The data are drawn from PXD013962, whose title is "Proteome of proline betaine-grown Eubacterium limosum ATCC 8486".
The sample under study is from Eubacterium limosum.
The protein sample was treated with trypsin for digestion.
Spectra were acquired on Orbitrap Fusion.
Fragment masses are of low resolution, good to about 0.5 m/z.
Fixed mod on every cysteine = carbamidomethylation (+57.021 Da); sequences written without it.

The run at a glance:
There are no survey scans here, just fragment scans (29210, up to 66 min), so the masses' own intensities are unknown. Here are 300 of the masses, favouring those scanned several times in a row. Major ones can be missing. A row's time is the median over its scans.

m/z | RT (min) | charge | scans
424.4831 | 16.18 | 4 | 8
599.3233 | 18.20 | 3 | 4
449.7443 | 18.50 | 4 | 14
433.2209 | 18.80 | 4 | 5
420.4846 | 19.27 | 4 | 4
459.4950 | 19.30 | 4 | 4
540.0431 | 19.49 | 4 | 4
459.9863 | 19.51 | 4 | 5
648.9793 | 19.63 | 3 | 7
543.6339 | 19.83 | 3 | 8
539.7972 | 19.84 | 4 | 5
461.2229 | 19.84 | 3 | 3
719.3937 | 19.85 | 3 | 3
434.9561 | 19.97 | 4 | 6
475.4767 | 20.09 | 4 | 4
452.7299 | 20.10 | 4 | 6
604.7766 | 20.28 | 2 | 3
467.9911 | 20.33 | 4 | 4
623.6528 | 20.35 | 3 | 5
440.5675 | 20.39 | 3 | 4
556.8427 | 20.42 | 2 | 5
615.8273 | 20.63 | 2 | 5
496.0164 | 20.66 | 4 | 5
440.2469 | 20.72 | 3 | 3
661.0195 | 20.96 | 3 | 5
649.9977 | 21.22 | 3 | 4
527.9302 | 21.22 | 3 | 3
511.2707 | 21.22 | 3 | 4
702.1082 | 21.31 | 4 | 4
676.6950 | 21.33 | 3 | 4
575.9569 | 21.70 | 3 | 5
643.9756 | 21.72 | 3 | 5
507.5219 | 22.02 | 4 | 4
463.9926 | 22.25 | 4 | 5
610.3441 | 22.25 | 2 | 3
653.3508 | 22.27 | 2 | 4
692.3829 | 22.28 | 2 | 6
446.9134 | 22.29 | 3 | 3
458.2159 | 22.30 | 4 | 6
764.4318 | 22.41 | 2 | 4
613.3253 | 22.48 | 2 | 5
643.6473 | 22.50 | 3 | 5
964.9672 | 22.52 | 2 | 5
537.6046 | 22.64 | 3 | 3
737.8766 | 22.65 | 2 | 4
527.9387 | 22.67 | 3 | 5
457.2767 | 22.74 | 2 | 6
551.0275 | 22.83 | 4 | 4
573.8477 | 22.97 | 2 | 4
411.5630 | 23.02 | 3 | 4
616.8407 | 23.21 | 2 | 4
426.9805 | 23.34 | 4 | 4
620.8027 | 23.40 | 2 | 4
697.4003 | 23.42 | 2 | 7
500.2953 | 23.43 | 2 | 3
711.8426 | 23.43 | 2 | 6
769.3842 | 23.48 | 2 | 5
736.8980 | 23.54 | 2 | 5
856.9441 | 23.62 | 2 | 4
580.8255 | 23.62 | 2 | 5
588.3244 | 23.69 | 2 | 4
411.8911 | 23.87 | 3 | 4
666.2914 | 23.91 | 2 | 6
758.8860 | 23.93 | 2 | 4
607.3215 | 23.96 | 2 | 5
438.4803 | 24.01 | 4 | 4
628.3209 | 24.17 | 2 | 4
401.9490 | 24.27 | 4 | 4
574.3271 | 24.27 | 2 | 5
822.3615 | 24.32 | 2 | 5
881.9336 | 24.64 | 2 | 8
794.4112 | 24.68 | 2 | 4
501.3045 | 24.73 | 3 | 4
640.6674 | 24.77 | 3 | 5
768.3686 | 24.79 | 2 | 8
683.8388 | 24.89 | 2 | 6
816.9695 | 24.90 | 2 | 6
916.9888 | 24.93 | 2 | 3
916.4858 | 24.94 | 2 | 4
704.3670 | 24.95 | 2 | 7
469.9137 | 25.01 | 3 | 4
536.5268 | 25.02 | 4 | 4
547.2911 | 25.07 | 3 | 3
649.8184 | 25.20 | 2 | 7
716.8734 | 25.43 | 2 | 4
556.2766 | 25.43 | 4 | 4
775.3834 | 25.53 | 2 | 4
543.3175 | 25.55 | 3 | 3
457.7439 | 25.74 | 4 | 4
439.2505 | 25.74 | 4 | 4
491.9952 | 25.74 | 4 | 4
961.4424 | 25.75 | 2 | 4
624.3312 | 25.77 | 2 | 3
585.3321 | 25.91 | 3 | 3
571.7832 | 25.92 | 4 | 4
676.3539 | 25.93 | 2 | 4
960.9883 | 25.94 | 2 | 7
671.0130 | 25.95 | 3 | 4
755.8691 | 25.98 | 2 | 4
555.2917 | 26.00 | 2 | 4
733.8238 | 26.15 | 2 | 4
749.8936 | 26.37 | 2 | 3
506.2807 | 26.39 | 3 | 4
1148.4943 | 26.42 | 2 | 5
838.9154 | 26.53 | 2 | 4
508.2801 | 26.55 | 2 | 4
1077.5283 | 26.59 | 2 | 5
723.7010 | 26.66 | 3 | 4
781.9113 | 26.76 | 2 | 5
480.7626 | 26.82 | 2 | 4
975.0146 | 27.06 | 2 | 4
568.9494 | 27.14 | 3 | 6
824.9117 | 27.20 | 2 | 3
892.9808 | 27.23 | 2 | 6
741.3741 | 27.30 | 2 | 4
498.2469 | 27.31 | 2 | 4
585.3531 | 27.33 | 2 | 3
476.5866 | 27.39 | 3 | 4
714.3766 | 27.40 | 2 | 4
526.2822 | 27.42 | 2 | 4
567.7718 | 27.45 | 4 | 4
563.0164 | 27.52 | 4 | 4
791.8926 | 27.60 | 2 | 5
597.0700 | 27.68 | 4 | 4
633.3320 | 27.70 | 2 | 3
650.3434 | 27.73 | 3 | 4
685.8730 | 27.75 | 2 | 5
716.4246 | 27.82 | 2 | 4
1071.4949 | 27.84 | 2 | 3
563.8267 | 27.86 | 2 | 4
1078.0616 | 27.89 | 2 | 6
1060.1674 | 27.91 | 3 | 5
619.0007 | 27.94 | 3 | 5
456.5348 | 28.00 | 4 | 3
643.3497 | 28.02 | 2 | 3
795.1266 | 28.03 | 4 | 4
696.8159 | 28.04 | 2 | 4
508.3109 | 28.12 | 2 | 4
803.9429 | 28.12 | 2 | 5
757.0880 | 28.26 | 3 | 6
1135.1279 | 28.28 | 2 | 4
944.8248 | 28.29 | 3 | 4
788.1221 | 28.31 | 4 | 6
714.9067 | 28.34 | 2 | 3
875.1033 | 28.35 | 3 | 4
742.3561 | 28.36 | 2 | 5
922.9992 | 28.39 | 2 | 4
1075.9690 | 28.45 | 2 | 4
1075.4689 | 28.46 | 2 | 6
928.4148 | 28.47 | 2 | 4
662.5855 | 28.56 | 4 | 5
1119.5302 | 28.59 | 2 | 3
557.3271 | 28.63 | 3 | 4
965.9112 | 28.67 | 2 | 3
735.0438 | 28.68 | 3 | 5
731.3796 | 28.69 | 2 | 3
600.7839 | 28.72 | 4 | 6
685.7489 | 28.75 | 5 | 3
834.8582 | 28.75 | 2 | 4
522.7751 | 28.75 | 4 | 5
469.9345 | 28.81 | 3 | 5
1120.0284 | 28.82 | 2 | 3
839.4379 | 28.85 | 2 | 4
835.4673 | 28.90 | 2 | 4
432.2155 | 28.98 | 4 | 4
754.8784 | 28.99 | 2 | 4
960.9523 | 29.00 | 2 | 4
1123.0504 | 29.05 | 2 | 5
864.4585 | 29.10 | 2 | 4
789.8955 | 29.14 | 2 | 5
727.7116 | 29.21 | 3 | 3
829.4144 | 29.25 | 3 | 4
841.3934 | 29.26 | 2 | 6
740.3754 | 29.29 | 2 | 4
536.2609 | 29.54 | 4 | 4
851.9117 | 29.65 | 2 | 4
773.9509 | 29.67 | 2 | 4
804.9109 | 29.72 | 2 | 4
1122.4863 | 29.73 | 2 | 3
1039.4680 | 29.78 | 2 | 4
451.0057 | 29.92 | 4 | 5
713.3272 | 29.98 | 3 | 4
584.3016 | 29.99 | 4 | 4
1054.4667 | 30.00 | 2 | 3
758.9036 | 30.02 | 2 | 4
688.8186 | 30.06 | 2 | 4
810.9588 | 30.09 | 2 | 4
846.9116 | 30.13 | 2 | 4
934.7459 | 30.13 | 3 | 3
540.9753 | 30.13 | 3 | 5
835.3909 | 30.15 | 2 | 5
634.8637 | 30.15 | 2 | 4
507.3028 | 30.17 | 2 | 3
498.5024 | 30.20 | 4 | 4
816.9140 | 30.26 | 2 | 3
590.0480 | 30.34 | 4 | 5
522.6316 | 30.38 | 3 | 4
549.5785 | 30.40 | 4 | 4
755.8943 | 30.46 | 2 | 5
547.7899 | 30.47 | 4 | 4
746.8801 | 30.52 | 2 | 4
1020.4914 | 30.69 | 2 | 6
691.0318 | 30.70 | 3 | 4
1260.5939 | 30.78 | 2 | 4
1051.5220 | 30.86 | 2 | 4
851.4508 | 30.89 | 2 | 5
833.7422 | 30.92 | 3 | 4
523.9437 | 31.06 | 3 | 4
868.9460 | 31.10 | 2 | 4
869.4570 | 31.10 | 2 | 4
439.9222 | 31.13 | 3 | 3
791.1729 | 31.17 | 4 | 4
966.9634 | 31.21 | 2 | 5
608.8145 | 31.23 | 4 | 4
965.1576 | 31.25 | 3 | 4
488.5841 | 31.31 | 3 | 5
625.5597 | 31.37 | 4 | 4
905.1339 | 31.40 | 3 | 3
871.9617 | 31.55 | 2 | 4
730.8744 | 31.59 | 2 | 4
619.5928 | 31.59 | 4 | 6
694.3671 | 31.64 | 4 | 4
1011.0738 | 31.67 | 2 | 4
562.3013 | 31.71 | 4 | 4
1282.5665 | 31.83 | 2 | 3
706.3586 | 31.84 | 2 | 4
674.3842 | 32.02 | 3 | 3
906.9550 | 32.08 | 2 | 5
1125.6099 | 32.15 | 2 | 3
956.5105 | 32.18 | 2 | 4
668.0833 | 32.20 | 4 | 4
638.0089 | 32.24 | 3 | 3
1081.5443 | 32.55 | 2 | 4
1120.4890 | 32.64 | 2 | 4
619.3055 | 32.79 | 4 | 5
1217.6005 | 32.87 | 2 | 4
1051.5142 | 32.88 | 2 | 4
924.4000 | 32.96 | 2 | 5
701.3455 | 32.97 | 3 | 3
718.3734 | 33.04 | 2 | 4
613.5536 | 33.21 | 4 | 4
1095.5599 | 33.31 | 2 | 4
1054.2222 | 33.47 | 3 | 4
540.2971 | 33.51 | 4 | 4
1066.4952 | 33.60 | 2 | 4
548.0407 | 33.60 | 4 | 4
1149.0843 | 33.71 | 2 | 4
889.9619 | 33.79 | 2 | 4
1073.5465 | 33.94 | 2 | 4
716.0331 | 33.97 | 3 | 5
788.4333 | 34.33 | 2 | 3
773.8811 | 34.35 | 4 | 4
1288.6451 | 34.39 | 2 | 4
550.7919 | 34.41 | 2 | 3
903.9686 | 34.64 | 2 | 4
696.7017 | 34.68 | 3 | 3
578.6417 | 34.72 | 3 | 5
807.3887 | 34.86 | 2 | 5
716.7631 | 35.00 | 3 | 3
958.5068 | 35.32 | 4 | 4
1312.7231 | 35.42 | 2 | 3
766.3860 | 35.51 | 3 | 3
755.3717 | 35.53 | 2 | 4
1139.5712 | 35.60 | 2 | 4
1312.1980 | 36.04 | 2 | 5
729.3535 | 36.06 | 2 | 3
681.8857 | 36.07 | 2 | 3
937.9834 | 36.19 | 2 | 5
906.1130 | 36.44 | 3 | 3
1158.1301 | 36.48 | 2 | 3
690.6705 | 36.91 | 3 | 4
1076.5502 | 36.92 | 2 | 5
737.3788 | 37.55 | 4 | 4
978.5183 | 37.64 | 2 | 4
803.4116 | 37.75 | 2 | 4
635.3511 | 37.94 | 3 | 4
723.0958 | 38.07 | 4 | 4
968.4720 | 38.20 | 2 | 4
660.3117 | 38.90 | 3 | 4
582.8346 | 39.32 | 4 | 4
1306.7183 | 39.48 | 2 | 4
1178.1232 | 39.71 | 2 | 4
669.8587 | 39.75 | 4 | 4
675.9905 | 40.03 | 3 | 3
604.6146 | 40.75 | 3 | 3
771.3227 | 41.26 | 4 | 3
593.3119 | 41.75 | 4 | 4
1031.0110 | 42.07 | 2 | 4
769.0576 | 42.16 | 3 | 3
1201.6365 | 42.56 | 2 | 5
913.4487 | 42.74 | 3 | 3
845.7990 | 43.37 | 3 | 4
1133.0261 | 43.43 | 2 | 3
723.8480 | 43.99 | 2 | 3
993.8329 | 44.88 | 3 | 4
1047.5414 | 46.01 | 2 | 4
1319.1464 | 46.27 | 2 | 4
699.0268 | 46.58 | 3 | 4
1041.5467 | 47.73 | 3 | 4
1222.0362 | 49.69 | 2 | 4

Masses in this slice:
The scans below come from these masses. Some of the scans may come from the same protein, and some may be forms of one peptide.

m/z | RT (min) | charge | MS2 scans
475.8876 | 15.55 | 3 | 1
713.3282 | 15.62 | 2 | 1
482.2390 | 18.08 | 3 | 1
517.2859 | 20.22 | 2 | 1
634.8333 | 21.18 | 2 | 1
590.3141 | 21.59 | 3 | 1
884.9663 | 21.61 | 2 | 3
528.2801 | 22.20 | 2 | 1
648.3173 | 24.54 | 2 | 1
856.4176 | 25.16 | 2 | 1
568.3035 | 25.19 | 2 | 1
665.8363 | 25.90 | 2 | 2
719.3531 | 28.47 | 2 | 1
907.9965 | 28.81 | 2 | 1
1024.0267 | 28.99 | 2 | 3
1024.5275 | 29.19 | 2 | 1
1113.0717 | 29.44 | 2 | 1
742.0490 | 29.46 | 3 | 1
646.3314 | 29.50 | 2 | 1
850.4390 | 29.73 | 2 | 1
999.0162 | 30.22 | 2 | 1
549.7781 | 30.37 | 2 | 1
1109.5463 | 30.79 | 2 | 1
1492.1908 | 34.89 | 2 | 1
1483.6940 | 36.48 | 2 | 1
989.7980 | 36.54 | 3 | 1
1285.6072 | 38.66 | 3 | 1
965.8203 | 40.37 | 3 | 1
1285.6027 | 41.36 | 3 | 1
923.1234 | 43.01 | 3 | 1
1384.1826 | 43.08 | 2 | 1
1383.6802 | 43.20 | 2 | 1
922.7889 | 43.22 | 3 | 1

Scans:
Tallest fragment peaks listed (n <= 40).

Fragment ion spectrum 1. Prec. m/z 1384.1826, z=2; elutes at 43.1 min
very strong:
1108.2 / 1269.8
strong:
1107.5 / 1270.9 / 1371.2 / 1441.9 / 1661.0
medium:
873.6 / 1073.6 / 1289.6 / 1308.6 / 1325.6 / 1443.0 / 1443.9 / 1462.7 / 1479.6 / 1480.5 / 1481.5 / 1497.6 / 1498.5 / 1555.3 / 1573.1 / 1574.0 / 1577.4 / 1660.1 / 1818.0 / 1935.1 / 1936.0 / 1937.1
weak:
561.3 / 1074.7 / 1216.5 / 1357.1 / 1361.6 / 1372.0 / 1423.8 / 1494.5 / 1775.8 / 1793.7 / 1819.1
Best match: ASDYFYSDGTSMATPVVTGIAALLSTK at M+1 90%
From: Peptidase S8/S53 domain-containing protein (B2M23_13750, A0AAC9QW08)
Explained peaks:
561.3: y5
873.6: y9
1073.6: y11
1074.7: y11 isotope
1107.5: b10
1269.8: y13
1270.9: y13 isotope
1325.6: b12
1371.2: y14
1441.9: y15
1443.0: y15 isotope
1479.6: b14-18
1480.5: b14-18 isotope
1497.6: b14
1498.5: b14 isotope
1573.1: y16
1574.0: y16 isotope
1660.1: y17
1818.0: y19
1819.1: y19 isotope

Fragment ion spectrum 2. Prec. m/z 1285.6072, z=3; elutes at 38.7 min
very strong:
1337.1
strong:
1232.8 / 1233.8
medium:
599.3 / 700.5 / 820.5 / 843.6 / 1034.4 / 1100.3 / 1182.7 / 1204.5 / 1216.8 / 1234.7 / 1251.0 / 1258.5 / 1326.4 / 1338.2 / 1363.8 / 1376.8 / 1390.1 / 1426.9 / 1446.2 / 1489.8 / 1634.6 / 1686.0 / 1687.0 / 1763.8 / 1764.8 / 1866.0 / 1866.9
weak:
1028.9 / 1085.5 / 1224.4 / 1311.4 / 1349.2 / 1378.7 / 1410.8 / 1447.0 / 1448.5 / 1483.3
Best match: NASVSQGFVDAGAAFDDEQCVPVLNDLTIDGDTATLK at M+1 80%; alternatively NASVSQGFVDAGAAFDDEQ[Deamidated]CVPVLNDLTIDGDTATLK 5%
A deamidated peptide is hard to tell from a heavier isotope of the unmodified one.
From: Peptidase S8/S53 domain-containing protein (B2M23_13750, A0AAC9QW08)
Explained peaks (top candidate):
820.5: y8
843.6: y16^2+
1204.5: b13
1216.8: y22^2+
1258.5: b14-17
1376.8: y13
1390.1: y26^2+
1410.8: b27^2+
1489.8: y14
1686.0: y16
1763.8: b18-18
1764.8: b18-18 isotope

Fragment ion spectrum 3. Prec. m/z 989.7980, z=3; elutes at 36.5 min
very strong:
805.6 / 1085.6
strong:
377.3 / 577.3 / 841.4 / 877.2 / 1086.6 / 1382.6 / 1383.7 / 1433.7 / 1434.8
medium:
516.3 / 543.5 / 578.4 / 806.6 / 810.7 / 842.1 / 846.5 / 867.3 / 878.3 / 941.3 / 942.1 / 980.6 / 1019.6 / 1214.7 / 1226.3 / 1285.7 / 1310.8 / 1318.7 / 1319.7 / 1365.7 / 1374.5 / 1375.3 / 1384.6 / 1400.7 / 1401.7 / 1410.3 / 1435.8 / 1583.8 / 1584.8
Best match: SASAYETEELMAVEVAAEPAAENSPMLR at M+1 90%
From: Peptidase S8/S53 domain-containing protein (B2M23_13750, A0AAC9QW08)
Explained peaks:
516.3: y4
543.5: y10^2+
805.6: b15^2+
841.4: b16^2+
846.5: y7
877.2: b17^2+
941.3: b18^2+
1085.6: y10
1086.6: y10 isotope
1214.7: y11
1226.3: b24^2+
1285.7: y12
1382.6: b13
1383.7: b13 isotope

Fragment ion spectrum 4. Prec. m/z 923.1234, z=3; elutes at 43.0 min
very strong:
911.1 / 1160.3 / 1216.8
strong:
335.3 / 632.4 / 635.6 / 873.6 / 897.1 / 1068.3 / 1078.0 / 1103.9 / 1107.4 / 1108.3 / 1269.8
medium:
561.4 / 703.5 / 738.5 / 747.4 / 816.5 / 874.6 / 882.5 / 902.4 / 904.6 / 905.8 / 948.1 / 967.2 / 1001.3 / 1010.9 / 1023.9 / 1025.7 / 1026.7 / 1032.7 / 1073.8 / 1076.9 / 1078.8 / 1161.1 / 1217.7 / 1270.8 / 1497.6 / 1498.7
Best match: ASDYFYSDGTSMATPVVTGIAALLSTK at M+1 90%
From: Peptidase S8/S53 domain-containing protein (B2M23_13750, A0AAC9QW08)
Explained peaks:
335.3: y3
561.4: y5
632.4: y6
635.6: y13^2+
703.5: y7
747.4: b6
816.5: y8
873.6: y9
874.6: y9 isotope
897.1: b17^2+
967.2: y20^2+ or b19-18^2+
1010.9: y21^2+
1032.7: b20^2+
1068.3: b21^2+
1073.8: y11
1103.9: b22^2+
1107.4: b10
1108.3: b10 isotope
1160.3: b23^2+
1216.8: b24^2+
1269.8: y13
1270.8: y13 isotope
1497.6: b14
1498.7: b14 isotope

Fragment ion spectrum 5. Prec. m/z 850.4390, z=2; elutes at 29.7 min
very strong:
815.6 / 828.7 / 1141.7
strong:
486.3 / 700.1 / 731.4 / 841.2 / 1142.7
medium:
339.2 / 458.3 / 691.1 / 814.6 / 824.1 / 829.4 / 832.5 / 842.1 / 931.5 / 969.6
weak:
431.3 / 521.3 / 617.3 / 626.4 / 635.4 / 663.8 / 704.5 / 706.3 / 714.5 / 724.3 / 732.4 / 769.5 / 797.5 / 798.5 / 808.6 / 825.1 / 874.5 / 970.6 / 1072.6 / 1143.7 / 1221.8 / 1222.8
Best match: WDEKPISLPENIMK 90%
From: Peptidase S8/S53 domain-containing protein (B2M23_13750, A0AAC9QW08)
Explained peaks:
431.3: b3
617.3: y5-17
626.4: y11-18^2+
635.4: y11^2+
691.1: y12-18^2+
700.1: y12^2+
714.5: y6-17
731.4: y6
732.4: y6 isotope
769.5: b6
841.2: precursor-18^2+
931.5: y8
969.6: b8
970.6: b8 isotope
1141.7: y10
1142.7: y10 isotope

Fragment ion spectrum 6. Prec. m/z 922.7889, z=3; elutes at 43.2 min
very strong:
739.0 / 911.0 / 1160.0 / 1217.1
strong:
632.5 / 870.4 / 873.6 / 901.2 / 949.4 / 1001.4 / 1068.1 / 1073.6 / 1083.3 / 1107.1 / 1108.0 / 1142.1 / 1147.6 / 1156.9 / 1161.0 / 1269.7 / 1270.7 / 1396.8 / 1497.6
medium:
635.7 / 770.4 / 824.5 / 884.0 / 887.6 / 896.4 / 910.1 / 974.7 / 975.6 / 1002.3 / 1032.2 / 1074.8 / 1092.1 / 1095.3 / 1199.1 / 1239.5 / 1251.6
Best match: ASDYFYSDGTSMATPVVTGIAALLSTK 90%
From: Peptidase S8/S53 domain-containing protein (B2M23_13750, A0AAC9QW08)
Explained peaks:
632.5: y6
635.7: y13^2+
873.6: y9
949.4: b8
974.7: y10
1068.1: b21^2+
1073.6: y11
1092.1: y22^2+
1160.0: b23^2+
1217.1: b24^2+
1269.7: y13
1270.7: y13 isotope
1497.6: b14

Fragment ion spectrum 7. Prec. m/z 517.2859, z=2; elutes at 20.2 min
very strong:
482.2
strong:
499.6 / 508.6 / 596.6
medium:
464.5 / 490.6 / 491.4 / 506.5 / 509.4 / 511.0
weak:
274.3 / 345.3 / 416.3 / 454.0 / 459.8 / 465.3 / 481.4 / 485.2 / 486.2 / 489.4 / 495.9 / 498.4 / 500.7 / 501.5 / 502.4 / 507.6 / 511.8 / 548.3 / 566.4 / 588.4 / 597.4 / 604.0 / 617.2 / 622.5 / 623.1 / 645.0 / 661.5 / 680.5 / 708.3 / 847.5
Best match: SVSTAATAIGR 99%
From: Peptidase S8/S53 domain-containing protein (B2M23_13750, A0AAC9QW08)
Explained peaks:
274.3: b3
345.3: y3
416.3: y4
508.6: precursor-18^2+
588.4: y6
847.5: y9

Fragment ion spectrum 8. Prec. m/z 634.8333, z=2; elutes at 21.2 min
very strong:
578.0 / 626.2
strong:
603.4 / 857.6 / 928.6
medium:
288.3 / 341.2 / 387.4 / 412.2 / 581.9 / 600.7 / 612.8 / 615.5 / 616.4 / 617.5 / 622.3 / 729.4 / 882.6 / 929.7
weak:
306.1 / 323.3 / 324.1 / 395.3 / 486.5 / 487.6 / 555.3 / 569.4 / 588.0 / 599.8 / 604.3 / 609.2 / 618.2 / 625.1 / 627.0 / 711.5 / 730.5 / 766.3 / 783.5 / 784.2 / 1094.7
Best match: NPEAQNEVVLR 99%
From: Peptidase S8/S53 domain-containing protein (B2M23_13750, A0AAC9QW08)
Explained peaks:
288.3: y2
323.3: b3-18
341.2: b3
387.4: y3
395.3: b4-17
412.2: b4
486.5: y4
578.0: y10^2+
615.5: y5
626.2: precursor-18^2+
711.5: y6-18
729.4: y6
730.5: y6 isotope
766.3: b7-17
783.5: b7
857.6: y7
882.6: b8
928.6: y8
929.7: y8 isotope
1094.7: b10

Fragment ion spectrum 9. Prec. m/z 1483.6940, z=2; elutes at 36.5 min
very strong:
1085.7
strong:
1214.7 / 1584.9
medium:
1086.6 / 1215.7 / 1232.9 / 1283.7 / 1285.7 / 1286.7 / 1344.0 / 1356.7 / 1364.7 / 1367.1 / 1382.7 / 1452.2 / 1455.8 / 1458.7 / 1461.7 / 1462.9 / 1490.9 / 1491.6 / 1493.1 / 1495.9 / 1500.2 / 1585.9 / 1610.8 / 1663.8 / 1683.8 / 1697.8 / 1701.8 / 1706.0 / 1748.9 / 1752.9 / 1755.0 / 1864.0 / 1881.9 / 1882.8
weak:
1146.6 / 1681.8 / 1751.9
Best match: SASAYETEELMAVEVAAEPAAENSPMLR 90%
From: Peptidase S8/S53 domain-containing protein (B2M23_13750, A0AAC9QW08)
Explained peaks:
1085.7: y10
1086.6: y10 isotope
1214.7: y11
1215.7: y11 isotope
1283.7: b12
1285.7: y12
1286.7: y12 isotope
1356.7: y13
1364.7: b13-18
1382.7: b13
1455.8: y14
1584.9: y15
1585.9: y15 isotope
1610.8: b15
1663.8: b16-18
1681.8: b16
1683.8: y16
1752.9: b17
1755.0: y17
1864.0: b18-18
1881.9: b18
1882.8: b18 isotope

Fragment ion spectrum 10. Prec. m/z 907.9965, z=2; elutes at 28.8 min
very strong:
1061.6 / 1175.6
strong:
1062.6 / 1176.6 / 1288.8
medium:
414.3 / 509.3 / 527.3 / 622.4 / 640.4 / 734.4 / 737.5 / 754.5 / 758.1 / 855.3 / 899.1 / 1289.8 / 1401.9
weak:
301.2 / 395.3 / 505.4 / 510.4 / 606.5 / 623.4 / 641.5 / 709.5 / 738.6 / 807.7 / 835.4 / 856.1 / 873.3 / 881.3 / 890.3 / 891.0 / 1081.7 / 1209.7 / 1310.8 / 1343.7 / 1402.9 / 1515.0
Best match: NSVLIINPETGATTGSLK 99%
From: Peptidase S8/S53 domain-containing protein (B2M23_13750, A0AAC9QW08)
Explained peaks:
301.2: b3
414.3: b4
505.4: y5
509.3: b5-18
527.3: b5
606.5: y6
622.4: b6-18
640.4: b6
641.5: b6 isotope
734.4: y8
737.5: b7-17
738.6: b7-17 isotope
754.5: b7
758.1: y15^2+
807.7: y16^2+
835.4: y9
899.1: precursor-18^2+
1061.6: y11
1062.6: y11 isotope
1081.7: b10
1175.6: y12
1176.6: y12 isotope
1209.7: b12
1288.8: y13
1289.8: y13 isotope
1310.8: b13
1401.9: y14
1402.9: y14 isotope
1515.0: y15

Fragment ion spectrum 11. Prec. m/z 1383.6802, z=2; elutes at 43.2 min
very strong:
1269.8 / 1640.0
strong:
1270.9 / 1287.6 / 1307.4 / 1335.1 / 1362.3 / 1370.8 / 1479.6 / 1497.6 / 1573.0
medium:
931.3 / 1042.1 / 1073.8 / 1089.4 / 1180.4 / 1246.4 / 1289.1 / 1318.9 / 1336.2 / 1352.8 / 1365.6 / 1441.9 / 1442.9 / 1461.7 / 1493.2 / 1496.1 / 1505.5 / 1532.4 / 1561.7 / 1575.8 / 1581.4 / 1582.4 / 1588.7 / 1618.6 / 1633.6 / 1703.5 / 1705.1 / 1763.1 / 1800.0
Same neutral mass as scan 6, in a different charge state and at about the same time. Recurring here: that scan's b14, y11 and y13.
Best match: ASDYFYSDGTSMATPVVTGIAALLSTK 60%; alternatively other 40%
From: Peptidase S8/S53 domain-containing protein (B2M23_13750, A0AAC9QW08), if the peptide is right
Explained peaks:
1073.8: y11
1089.4: b10-18
1269.8: y13
1270.9: y13 isotope
1352.8: y14-18
1370.8: y14
1441.9: y15
1479.6: b14-18
1497.6: b14
1573.0: y16
1800.0: y19-18

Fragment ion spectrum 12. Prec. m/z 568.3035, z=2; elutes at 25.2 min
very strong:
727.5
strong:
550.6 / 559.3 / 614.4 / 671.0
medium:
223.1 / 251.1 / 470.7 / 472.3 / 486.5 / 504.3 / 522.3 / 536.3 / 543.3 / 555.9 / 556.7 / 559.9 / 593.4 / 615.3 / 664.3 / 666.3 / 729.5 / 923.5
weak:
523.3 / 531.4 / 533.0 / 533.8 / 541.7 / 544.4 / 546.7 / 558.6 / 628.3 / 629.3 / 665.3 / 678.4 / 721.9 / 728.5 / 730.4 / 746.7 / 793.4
Best match: GYSTLAAPDLK 90%
From: Peptidase S8/S53 domain-containing protein (B2M23_13750, A0AAC9QW08)
Explained peaks:
472.3: y4
504.3: b5-18
522.3: b5
523.3: b5 isotope
543.3: y5
544.4: y5 isotope
559.3: precursor-18^2+
593.4: b6
614.4: y6
615.3: y6 isotope
664.3: b7
665.3: b7 isotope
727.5: y7
728.5: y7 isotope

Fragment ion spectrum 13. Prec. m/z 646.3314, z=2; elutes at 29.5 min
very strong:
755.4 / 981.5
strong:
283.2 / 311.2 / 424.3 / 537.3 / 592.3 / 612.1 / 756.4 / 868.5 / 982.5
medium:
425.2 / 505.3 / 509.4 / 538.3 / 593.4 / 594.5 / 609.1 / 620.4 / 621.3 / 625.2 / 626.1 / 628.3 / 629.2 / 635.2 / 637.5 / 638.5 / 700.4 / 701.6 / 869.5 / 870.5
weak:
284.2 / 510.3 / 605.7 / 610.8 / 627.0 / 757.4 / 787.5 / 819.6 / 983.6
Best match: FYLLYSTQEK 99%
From: Peptidase S8/S53 domain-containing protein (B2M23_13750, A0AAC9QW08)
Explained peaks:
283.2: a2
311.2: b2
424.3: b3
425.2: b3 isotope
505.3: y4
509.4: a4
537.3: b4
538.3: b4 isotope
592.3: y5
593.4: y5 isotope
637.5: precursor-18^2+
700.4: b5
701.6: b5 isotope
755.4: y6
756.4: y6 isotope
787.5: b6
868.5: y7
869.5: y7 isotope
981.5: y8
982.5: y8 isotope

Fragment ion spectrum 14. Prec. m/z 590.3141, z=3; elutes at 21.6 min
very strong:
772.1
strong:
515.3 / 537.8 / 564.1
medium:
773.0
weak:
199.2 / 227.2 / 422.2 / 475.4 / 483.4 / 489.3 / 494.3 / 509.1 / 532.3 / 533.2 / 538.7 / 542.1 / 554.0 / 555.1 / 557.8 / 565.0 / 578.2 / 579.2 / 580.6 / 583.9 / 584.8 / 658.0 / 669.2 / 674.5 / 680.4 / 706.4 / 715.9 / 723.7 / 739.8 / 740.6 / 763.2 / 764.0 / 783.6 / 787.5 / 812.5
Best match: LIPKPAEEGQQGVMSGK 90%
From: Peptidase S8/S53 domain-containing protein (B2M23_13750, A0AAC9QW08)
Explained peaks:
199.2: a2
227.2: b2
515.3: y15^3+
578.2: y6
674.5: b13^2+
772.1: y15^2+
783.6: b15^2+

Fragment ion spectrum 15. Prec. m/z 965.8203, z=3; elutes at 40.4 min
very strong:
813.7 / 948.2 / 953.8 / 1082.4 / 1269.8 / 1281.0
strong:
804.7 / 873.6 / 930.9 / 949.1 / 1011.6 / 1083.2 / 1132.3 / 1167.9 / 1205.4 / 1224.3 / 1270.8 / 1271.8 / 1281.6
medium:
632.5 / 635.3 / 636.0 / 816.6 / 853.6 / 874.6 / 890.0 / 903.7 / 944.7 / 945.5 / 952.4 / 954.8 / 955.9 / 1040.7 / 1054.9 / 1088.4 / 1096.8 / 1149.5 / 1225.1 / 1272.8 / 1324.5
Best match: KASDYFYSDGTSMATPVVTGIAALLSTK at M+1 90%
From: Peptidase S8/S53 domain-containing protein (B2M23_13750, A0AAC9QW08)
Explained peaks:
632.5: y6
635.3: y13^2+
813.7: b15^2+
816.6: y8
873.6: y9
874.6: y9 isotope
945.5: b8-17
952.4: b18-17^2+ or b18-18^2+
1011.6: b19^2+
1096.8: b21^2+
1132.3: b22^2+
1167.9: b23^2+
1224.3: b24^2+
1269.8: y13
1270.8: y13 isotope
1281.0: b25^2+
1324.5: b26^2+

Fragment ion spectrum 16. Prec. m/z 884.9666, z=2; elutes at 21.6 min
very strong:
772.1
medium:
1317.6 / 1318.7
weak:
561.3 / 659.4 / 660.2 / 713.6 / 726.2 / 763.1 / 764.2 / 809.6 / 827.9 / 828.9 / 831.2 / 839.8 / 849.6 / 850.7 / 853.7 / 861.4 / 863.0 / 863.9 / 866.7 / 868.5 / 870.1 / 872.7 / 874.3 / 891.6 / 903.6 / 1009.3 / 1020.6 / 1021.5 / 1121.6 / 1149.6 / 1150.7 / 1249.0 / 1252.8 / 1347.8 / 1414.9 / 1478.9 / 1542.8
Best match: LIPKPAEEGQQGVMSGK 99%
From: Peptidase S8/S53 domain-containing protein (B2M23_13750, A0AAC9QW08)
Explained peaks:
659.4: y13^2+
763.1: y15-18^2+
772.1: y15^2+
861.4: b8-17
1020.6: y10
1021.5: y10 isotope
1317.6: y13
1318.7: y13 isotope
1347.8: b13
1542.8: y15

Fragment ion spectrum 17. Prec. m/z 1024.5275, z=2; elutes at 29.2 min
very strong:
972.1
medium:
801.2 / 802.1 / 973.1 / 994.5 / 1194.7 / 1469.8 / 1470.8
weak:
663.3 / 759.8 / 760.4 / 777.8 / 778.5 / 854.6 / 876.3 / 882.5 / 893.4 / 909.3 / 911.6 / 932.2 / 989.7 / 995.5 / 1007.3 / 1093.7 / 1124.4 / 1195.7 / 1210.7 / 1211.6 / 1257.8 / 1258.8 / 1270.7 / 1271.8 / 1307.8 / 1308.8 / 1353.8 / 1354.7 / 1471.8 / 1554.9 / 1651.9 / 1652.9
Best match: LLAVGGDDITVTDN[Deamidated]GVTSTAK 95%
From: Peptidase S8/S53 domain-containing protein (B2M23_13750, A0AAC9QW08)
Explained peaks:
663.3: y7
778.5: y8
854.6: b9
893.4: y9
911.6: y19^2+
994.5: y10
995.5: y10 isotope
1093.7: y11
1194.7: y12
1195.7: y12 isotope
1270.7: b13
1307.8: y13
1308.8: y13 isotope
1651.9: y17
1652.9: y17 isotope

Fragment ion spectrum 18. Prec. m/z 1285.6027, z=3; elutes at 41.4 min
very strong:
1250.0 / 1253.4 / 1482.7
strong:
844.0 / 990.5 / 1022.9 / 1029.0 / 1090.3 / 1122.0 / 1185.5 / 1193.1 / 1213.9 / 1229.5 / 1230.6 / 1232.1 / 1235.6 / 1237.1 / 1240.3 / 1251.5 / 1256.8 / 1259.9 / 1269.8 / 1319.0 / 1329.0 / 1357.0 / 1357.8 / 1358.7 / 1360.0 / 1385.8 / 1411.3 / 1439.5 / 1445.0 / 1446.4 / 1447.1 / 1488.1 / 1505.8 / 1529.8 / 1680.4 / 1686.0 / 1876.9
Best match: N[Deamidated]ASVSQGFVDAGAAFDDEQCVPVLNDLTIDGDTATLK 20%; alternatively NASVSQ[Deamidated]GFVDAGAAFDDEQCVPVLNDLTIDGDTATLK 15%; alternatively NASVSQGFVDAGAAFDDEQCVPVLN[Deamidated]DLTIDGDTATLK 5%; alternatively other 60%
Same sequence; the site is what is uncertain.
From: Peptidase S8/S53 domain-containing protein (B2M23_13750, A0AAC9QW08), if the peptide is right
Explained peaks (top candidate):
1240.3: b24^2+
1411.3: b27^2+
1482.7: y28^2+
1686.0: y16

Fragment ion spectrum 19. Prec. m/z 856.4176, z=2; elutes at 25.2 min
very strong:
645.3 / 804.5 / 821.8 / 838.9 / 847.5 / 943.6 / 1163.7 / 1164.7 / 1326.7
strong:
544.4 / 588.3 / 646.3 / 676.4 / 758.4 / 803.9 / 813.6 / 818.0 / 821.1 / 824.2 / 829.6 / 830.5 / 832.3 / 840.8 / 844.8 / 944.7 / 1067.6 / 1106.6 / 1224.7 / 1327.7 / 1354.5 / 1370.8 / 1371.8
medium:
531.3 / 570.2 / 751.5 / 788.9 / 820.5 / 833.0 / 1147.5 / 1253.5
Best match: IGGGTYGYNAITGENPK 99%
From: Peptidase S8/S53 domain-containing protein (B2M23_13750, A0AAC9QW08)
Explained peaks:
531.3: b6-18
544.4: y5
588.3: b7-18
645.3: y6
751.5: b8-18
758.4: y7
829.6: y8
847.5: precursor-18^2+
943.6: y9
944.7: y9 isotope
1067.6: b11
1106.6: y10
1163.7: y11
1164.7: y11 isotope
1326.7: y12
1327.7: y12 isotope

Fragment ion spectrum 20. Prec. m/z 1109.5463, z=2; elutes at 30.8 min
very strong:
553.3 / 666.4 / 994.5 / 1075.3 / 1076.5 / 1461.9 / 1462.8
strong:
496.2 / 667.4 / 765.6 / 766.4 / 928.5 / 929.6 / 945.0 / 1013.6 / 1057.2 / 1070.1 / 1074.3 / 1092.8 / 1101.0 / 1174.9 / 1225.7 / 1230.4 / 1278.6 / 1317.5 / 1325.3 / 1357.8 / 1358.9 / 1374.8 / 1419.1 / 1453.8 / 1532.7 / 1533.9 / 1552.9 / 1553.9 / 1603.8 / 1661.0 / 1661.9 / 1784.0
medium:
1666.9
Best match: TTQNIGAASGNQFYVLGYTGR 99%
From: Peptidase S8/S53 domain-containing protein (B2M23_13750, A0AAC9QW08)
Explained peaks:
496.2: y4
553.3: y5
666.4: y6
667.4: y6 isotope
765.6: y7
928.5: y8
929.6: y8 isotope
1101.0: precursor-18^2+
1317.5: y11
1374.8: y12
1453.8: b14
1461.9: y13
1462.8: y13 isotope
1532.7: y14
1552.9: b15
1553.9: b15 isotope
1603.8: y15
1661.0: y16
1661.9: y16 isotope

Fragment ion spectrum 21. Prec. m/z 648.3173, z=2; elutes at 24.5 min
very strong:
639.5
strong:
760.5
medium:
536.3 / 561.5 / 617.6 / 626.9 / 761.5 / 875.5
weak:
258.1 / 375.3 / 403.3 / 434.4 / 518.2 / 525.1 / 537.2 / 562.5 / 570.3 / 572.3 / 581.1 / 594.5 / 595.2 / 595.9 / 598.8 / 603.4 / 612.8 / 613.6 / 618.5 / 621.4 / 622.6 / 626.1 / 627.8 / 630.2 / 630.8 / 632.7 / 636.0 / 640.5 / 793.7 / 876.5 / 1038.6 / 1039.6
Best match: VGTYDPSAATWK 99%
From: Peptidase S8/S53 domain-containing protein (B2M23_13750, A0AAC9QW08)
Explained peaks:
258.1: b3
403.3: b4-18
434.4: y3
518.2: b5-18
536.3: b5
537.2: b5 isotope
561.5: y10-18^2+
598.8: y11^2+
639.5: precursor-18^2+
760.5: y7
761.5: y7 isotope
875.5: y8
876.5: y8 isotope
1038.6: y9
1039.6: y9 isotope

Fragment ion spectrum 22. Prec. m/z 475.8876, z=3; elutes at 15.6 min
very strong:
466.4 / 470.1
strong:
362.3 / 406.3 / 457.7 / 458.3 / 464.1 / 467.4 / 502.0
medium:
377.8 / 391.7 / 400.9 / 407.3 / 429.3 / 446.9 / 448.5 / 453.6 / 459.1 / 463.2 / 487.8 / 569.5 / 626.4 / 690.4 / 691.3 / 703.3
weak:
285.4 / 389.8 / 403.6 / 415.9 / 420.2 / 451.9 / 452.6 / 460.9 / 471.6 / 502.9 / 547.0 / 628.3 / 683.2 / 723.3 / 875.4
Best match: KADSEDGPGYASTK 90%
From: Peptidase S8/S53 domain-containing protein (B2M23_13750, A0AAC9QW08)
Explained peaks:
285.4: y5^2+
362.3: y7^2+
391.7: b8-18^2+
400.9: b8^2+
406.3: y4
420.2: b9-18^2+
429.3: b9^2+
448.5: y9^2+
470.1: precursor-18^3+
502.0: b10-18^2+
569.5: y5
626.4: y6
628.3: b6-18
703.3: b7
723.3: y7

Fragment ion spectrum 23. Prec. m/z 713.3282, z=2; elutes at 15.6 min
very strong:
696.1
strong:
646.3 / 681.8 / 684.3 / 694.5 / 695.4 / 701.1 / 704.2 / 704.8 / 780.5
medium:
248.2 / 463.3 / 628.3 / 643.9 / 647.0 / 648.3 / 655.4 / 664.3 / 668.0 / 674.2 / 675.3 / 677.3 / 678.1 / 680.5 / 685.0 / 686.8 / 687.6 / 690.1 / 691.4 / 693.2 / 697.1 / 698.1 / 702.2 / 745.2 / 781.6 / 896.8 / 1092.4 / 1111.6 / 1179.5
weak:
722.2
Best match: KADSEDGPGYASTK 60%; alternatively other 40%
From: Peptidase S8/S53 domain-containing protein (B2M23_13750, A0AAC9QW08), if the peptide is right
Explained peaks:
248.2: y2
628.3: b6-18
646.3: b6
704.8: precursor-18^2+
780.5: y8
781.6: y8 isotope
1111.6: y11

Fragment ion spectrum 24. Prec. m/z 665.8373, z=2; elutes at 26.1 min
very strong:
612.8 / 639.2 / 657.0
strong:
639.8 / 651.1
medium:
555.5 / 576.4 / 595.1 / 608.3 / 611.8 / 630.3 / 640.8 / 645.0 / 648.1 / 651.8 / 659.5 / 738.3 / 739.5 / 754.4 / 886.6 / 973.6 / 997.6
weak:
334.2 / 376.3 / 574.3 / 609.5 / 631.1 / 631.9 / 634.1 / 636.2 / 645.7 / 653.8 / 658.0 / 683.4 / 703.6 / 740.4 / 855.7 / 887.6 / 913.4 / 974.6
Best match: AANTSFYSLTAGK 99%
From: Peptidase S8/S53 domain-containing protein (B2M23_13750, A0AAC9QW08)
Explained peaks:
376.3: y4
574.3: b6-18
576.4: y6
595.1: y11^2+
630.3: y12^2+
657.0: precursor-18^2+
738.3: b7-17
739.5: y7
740.4: y7 isotope
886.6: y8
887.6: y8 isotope
973.6: y9
974.6: y9 isotope

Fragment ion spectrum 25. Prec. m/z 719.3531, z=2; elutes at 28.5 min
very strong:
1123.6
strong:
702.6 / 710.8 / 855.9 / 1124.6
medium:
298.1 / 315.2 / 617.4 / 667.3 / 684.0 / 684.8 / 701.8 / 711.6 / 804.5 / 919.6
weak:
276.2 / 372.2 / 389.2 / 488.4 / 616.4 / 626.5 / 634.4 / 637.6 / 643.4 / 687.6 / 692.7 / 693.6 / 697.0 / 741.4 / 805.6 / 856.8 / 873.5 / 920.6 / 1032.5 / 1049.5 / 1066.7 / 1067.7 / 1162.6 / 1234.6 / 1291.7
Best match: WQGFDSTQVLEK 99%
From: Peptidase S8/S53 domain-containing protein (B2M23_13750, A0AAC9QW08)
Explained peaks:
276.2: y2
298.1: b2-17
315.2: b2
372.2: b3
389.2: y3
488.4: y4
617.4: b5-17 or y11-18^2+
626.5: y11^2+
634.4: b5
710.8: precursor-18^2+
804.5: y7
805.6: y7 isotope
919.6: y8
920.6: y8 isotope
1032.5: b9-17
1066.7: y9
1067.7: y9 isotope
1123.6: y10
1124.6: y10 isotope
1162.6: b10
1234.6: y11-17
1291.7: b11

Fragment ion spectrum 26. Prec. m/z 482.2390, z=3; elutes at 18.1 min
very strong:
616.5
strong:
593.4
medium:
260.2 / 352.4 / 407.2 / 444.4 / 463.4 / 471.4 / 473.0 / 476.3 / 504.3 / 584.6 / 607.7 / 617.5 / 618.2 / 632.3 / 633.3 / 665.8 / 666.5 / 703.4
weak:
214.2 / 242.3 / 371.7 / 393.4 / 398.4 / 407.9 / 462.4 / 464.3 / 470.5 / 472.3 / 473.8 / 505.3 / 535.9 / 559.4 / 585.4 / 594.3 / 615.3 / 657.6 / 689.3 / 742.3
Best match: GGVNREEAQEDLK 99%
From: Peptidase S8/S53 domain-containing protein (B2M23_13750, A0AAC9QW08)
Explained peaks:
214.2: b3
260.2: y2
352.4: y6^2+
371.7: b7^2+
398.4: b8-18^2+
407.2: b8^2+
444.4: y11^3+
463.4: y12^3+
471.4: b9^2+
476.3: precursor-18^3+
504.3: y4
505.3: y4 isotope
535.9: b10^2+
559.4: y9^2+
593.4: b11^2+
615.3: y5-17
616.5: y10^2+
632.3: y5
633.3: y5 isotope
665.8: y11^2+
703.4: y6
742.3: b7

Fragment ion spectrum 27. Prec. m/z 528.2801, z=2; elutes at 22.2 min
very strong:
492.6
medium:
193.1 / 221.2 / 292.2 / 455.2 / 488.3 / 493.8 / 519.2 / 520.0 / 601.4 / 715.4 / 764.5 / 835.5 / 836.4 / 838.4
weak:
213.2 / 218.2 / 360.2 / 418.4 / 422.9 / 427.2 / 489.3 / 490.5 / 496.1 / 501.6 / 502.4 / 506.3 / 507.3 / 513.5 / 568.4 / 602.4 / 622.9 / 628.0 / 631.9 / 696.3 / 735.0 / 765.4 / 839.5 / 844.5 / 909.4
Best match: GYAYIQAAAK 99%
From: Peptidase S8/S53 domain-containing protein (B2M23_13750, A0AAC9QW08)
Explained peaks:
193.1: a2
218.2: y2
221.2: b2
292.2: b3
360.2: y4
418.4: y8^2+
427.2: a4
455.2: b4
488.3: y5
519.2: precursor-18^2+
568.4: b5
601.4: y6
602.4: y6 isotope
696.3: b6
764.5: y7
765.4: y7 isotope
835.5: y8
836.4: y8 isotope
838.4: b8
839.5: b8 isotope
909.4: b9

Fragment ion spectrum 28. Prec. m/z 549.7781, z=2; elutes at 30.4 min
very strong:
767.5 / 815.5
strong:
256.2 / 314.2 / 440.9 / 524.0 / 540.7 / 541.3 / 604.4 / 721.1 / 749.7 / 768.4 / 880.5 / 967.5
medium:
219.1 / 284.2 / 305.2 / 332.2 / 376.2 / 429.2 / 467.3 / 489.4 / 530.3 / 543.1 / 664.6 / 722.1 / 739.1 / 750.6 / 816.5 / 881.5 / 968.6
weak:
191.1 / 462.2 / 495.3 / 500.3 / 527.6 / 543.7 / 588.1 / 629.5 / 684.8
Best match: MSIYDIATGK 99%
From: Peptidase S8/S53 domain-containing protein (B2M23_13750, A0AAC9QW08)
Explained peaks:
191.1: a2
219.1: b2
305.2: y3
314.2: b3-18
332.2: b3
376.2: y4
440.9: y8^2+
467.3: a4
489.4: y5
495.3: b4
540.7: precursor-18^2+
604.4: y6
767.5: y7
768.4: y7 isotope
880.5: y8
881.5: y8 isotope
967.5: y9
968.6: y9 isotope

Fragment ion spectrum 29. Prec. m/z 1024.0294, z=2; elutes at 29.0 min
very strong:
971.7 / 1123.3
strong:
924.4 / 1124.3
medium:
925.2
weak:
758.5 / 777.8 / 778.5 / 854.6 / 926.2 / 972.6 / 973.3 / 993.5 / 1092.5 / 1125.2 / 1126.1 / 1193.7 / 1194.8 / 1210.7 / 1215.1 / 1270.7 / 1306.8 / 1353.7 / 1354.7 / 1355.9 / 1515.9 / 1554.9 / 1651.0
Best match: LLAVGGDDITVTDNGVTSTAK 90%
From: Peptidase S8/S53 domain-containing protein (B2M23_13750, A0AAC9QW08)
Explained peaks:
993.5: y10
1193.7: y12
1194.8: y12 isotope
1270.7: b13

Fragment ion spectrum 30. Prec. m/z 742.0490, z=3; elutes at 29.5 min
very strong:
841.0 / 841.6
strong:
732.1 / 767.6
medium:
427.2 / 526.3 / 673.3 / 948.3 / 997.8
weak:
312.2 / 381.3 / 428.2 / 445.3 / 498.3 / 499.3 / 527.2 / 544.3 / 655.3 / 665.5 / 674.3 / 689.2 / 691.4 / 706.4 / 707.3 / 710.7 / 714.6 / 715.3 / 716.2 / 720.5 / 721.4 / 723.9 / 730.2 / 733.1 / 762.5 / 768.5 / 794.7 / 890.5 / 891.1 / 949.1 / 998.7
Best match: ETVDVFAPGSQILSTTSTDKK 90%
From: Peptidase S8/S53 domain-containing protein (B2M23_13750, A0AAC9QW08)
Explained peaks:
312.2: b3-18
427.2: b4-18
428.2: b4-18 isotope
526.3: b5-18
527.2: b5-18 isotope
544.3: b5
673.3: b6-18
674.3: b6-18 isotope
732.1: y14^2+
767.6: y15^2+
841.0: y16^2+
890.5: y17^2+
948.3: y18^2+
997.8: y19^2+

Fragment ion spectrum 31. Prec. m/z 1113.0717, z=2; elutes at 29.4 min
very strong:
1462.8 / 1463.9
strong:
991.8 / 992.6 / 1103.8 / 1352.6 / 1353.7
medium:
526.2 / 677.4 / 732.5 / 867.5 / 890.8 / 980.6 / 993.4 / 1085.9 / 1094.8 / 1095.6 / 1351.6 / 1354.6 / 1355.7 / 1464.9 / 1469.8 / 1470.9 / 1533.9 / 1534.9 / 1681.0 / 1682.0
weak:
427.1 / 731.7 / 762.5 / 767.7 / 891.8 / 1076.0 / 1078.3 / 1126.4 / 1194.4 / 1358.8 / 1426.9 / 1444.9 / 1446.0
Best match: ETVDVFAPGSQILSTTSTDKK at M+1 90%
From: Peptidase S8/S53 domain-containing protein (B2M23_13750, A0AAC9QW08)
Explained peaks:
427.1: b4-18
526.2: b5-18
767.7: y15^2+
867.5: y8
890.8: y17^2+
980.6: y9
1103.8: precursor-18^2+
1426.9: b14-18
1462.8: y14
1463.9: y14 isotope
1533.9: y15
1534.9: y15 isotope
1681.0: y16
1682.0: y16 isotope

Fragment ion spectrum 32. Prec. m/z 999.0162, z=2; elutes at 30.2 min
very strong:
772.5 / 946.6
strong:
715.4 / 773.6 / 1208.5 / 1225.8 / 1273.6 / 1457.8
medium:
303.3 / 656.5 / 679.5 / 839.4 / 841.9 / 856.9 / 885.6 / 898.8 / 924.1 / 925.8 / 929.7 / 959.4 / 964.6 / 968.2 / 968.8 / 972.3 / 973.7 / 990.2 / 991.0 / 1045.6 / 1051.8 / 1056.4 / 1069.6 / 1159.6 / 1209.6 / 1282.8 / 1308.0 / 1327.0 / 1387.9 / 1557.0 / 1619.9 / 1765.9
Best match: AGVNVVAINNSWGPSAVEGR 85%; alternatively other 15%
Explained peaks:
715.4: y7
772.5: y8
773.6: y8 isotope
885.6: y17^2+
990.2: precursor-18^2+
1045.6: y10
1159.6: y11
1225.8: b12
1273.6: y12
1282.8: b13
1457.8: y14
1557.0: y15
1619.9: b17-17
1765.9: b18

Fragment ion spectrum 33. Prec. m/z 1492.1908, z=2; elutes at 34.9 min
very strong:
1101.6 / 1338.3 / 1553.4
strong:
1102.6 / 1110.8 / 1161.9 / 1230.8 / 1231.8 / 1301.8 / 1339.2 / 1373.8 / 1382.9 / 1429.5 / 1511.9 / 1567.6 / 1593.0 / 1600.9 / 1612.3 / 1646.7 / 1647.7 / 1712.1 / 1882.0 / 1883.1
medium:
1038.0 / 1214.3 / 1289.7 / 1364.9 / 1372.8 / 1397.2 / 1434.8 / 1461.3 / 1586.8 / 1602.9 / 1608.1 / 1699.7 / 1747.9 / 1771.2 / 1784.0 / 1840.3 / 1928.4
Best match: SASAYETEELMAVEVAAEPAAENSPM[Oxidation]LR at M+1 90%
From: Peptidase S8/S53 domain-containing protein (B2M23_13750, A0AAC9QW08)
Explained peaks:
1101.6: y10
1102.6: y10 isotope
1230.8: y11
1231.8: y11 isotope
1301.8: y12
1364.9: b13-18
1372.8: y13
1382.9: b13
1511.9: b14
1600.9: y15
1699.7: y16
1771.2: y17
1882.0: b18
1883.1: b18 isotope

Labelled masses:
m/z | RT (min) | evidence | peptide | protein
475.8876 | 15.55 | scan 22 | KADSEDGPGYASTK | Peptidase S8/S53 domain-containing protein (A0AAC9QW08)
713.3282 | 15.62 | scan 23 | KADSEDGPGYASTK (uncertain) | Peptidase S8/S53 domain-containing protein (A0AAC9QW08), if the peptide is right
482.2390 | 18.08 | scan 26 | GGVNREEAQEDLK | Peptidase S8/S53 domain-containing protein (A0AAC9QW08)
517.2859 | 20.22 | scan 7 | SVSTAATAIGR | Peptidase S8/S53 domain-containing protein (A0AAC9QW08)
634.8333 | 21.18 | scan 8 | NPEAQNEVVLR | Peptidase S8/S53 domain-containing protein (A0AAC9QW08)
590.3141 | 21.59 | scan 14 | LIPKPAEEGQQGVMSGK | Peptidase S8/S53 domain-containing protein (A0AAC9QW08)
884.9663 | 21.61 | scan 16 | LIPKPAEEGQQGVMSGK | Peptidase S8/S53 domain-containing protein (A0AAC9QW08)
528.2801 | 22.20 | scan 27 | GYAYIQAAAK | Peptidase S8/S53 domain-containing protein (A0AAC9QW08)
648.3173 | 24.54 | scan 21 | VGTYDPSAATWK | Peptidase S8/S53 domain-containing protein (A0AAC9QW08)
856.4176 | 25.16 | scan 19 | IGGGTYGYNAITGENPK | Peptidase S8/S53 domain-containing protein (A0AAC9QW08)
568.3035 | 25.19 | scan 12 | GYSTLAAPDLK | Peptidase S8/S53 domain-containing protein (A0AAC9QW08)
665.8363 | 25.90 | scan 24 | AANTSFYSLTAGK | Peptidase S8/S53 domain-containing protein (A0AAC9QW08)
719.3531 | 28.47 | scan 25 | WQGFDSTQVLEK | Peptidase S8/S53 domain-containing protein (A0AAC9QW08)
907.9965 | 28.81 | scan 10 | NSVLIINPETGATTGSLK | Peptidase S8/S53 domain-containing protein (A0AAC9QW08)
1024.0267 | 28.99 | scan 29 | LLAVGGDDITVTDNGVTSTAK | Peptidase S8/S53 domain-containing protein (A0AAC9QW08)
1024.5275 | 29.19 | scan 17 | LLAVGGDDITVTDN[Deamidated]GVTSTAK | Peptidase S8/S53 domain-containing protein (A0AAC9QW08)
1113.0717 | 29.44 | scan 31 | ETVDVFAPGSQILSTTSTDKK at M+1 | Peptidase S8/S53 domain-containing protein (A0AAC9QW08)
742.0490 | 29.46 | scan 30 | ETVDVFAPGSQILSTTSTDKK | Peptidase S8/S53 domain-containing protein (A0AAC9QW08)
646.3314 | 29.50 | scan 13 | FYLLYSTQEK | Peptidase S8/S53 domain-containing protein (A0AAC9QW08)
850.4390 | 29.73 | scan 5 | WDEKPISLPENIMK | Peptidase S8/S53 domain-containing protein (A0AAC9QW08)
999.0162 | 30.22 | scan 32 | AGVNVVAINNSWGPSAVEGR | -
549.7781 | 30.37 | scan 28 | MSIYDIATGK | Peptidase S8/S53 domain-containing protein (A0AAC9QW08)
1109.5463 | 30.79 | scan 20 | TTQNIGAASGNQFYVLGYTGR | Peptidase S8/S53 domain-containing protein (A0AAC9QW08)
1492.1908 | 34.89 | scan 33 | SASAYETEELMAVEVAAEPAAENSPM[Oxidation]LR at M+1 | Peptidase S8/S53 domain-containing protein (A0AAC9QW08)
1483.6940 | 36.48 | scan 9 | SASAYETEELMAVEVAAEPAAENSPMLR | Peptidase S8/S53 domain-containing protein (A0AAC9QW08)
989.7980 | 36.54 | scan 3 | SASAYETEELMAVEVAAEPAAENSPMLR at M+1 | Peptidase S8/S53 domain-containing protein (A0AAC9QW08)
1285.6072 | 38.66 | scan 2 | NASVSQGFVDAGAAFDDEQCVPVLNDLTIDGDTATLK at M+1 (uncertain) | Peptidase S8/S53 domain-containing protein (A0AAC9QW08)
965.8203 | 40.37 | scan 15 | KASDYFYSDGTSMATPVVTGIAALLSTK at M+1 | Peptidase S8/S53 domain-containing protein (A0AAC9QW08)
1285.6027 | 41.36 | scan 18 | N[Deamidated]ASVSQGFVDAGAAFDDEQCVPVLNDLTIDGDTATLK (only a guess) | Peptidase S8/S53 domain-containing protein (A0AAC9QW08), if the peptide is right
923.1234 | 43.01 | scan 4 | ASDYFYSDGTSMATPVVTGIAALLSTK at M+1 | Peptidase S8/S53 domain-containing protein (A0AAC9QW08)
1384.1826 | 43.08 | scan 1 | ASDYFYSDGTSMATPVVTGIAALLSTK at M+1 | Peptidase S8/S53 domain-containing protein (A0AAC9QW08)
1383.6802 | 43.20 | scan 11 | ASDYFYSDGTSMATPVVTGIAALLSTK (uncertain) | Peptidase S8/S53 domain-containing protein (A0AAC9QW08), if the peptide is right
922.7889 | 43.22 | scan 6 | ASDYFYSDGTSMATPVVTGIAALLSTK | Peptidase S8/S53 domain-containing protein (A0AAC9QW08)

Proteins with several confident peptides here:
- Scans 1, 2, 3, 4, 5, 6, 7, 8, 9, 10, 12, 13, 14, 15, 16, 17, 19, 20, 21, 22, 24, 25, 26, 27, 28, 29, 30, 31 and 33: 22 peptides of Peptidase S8/S53 domain-containing protein (B2M23_13750, A0AAC9QW08). These scans cover residues 65-92, 215-231, 286-295, 319-329, 380-400, 447-460, 523-534, 572-599, 616-643, 656-705, 768-778, 818-854, 857-866, 881-892, 911-949 and 1066-1086 of its 1176 residues. Scans 11, 18 and 23 may belong here too.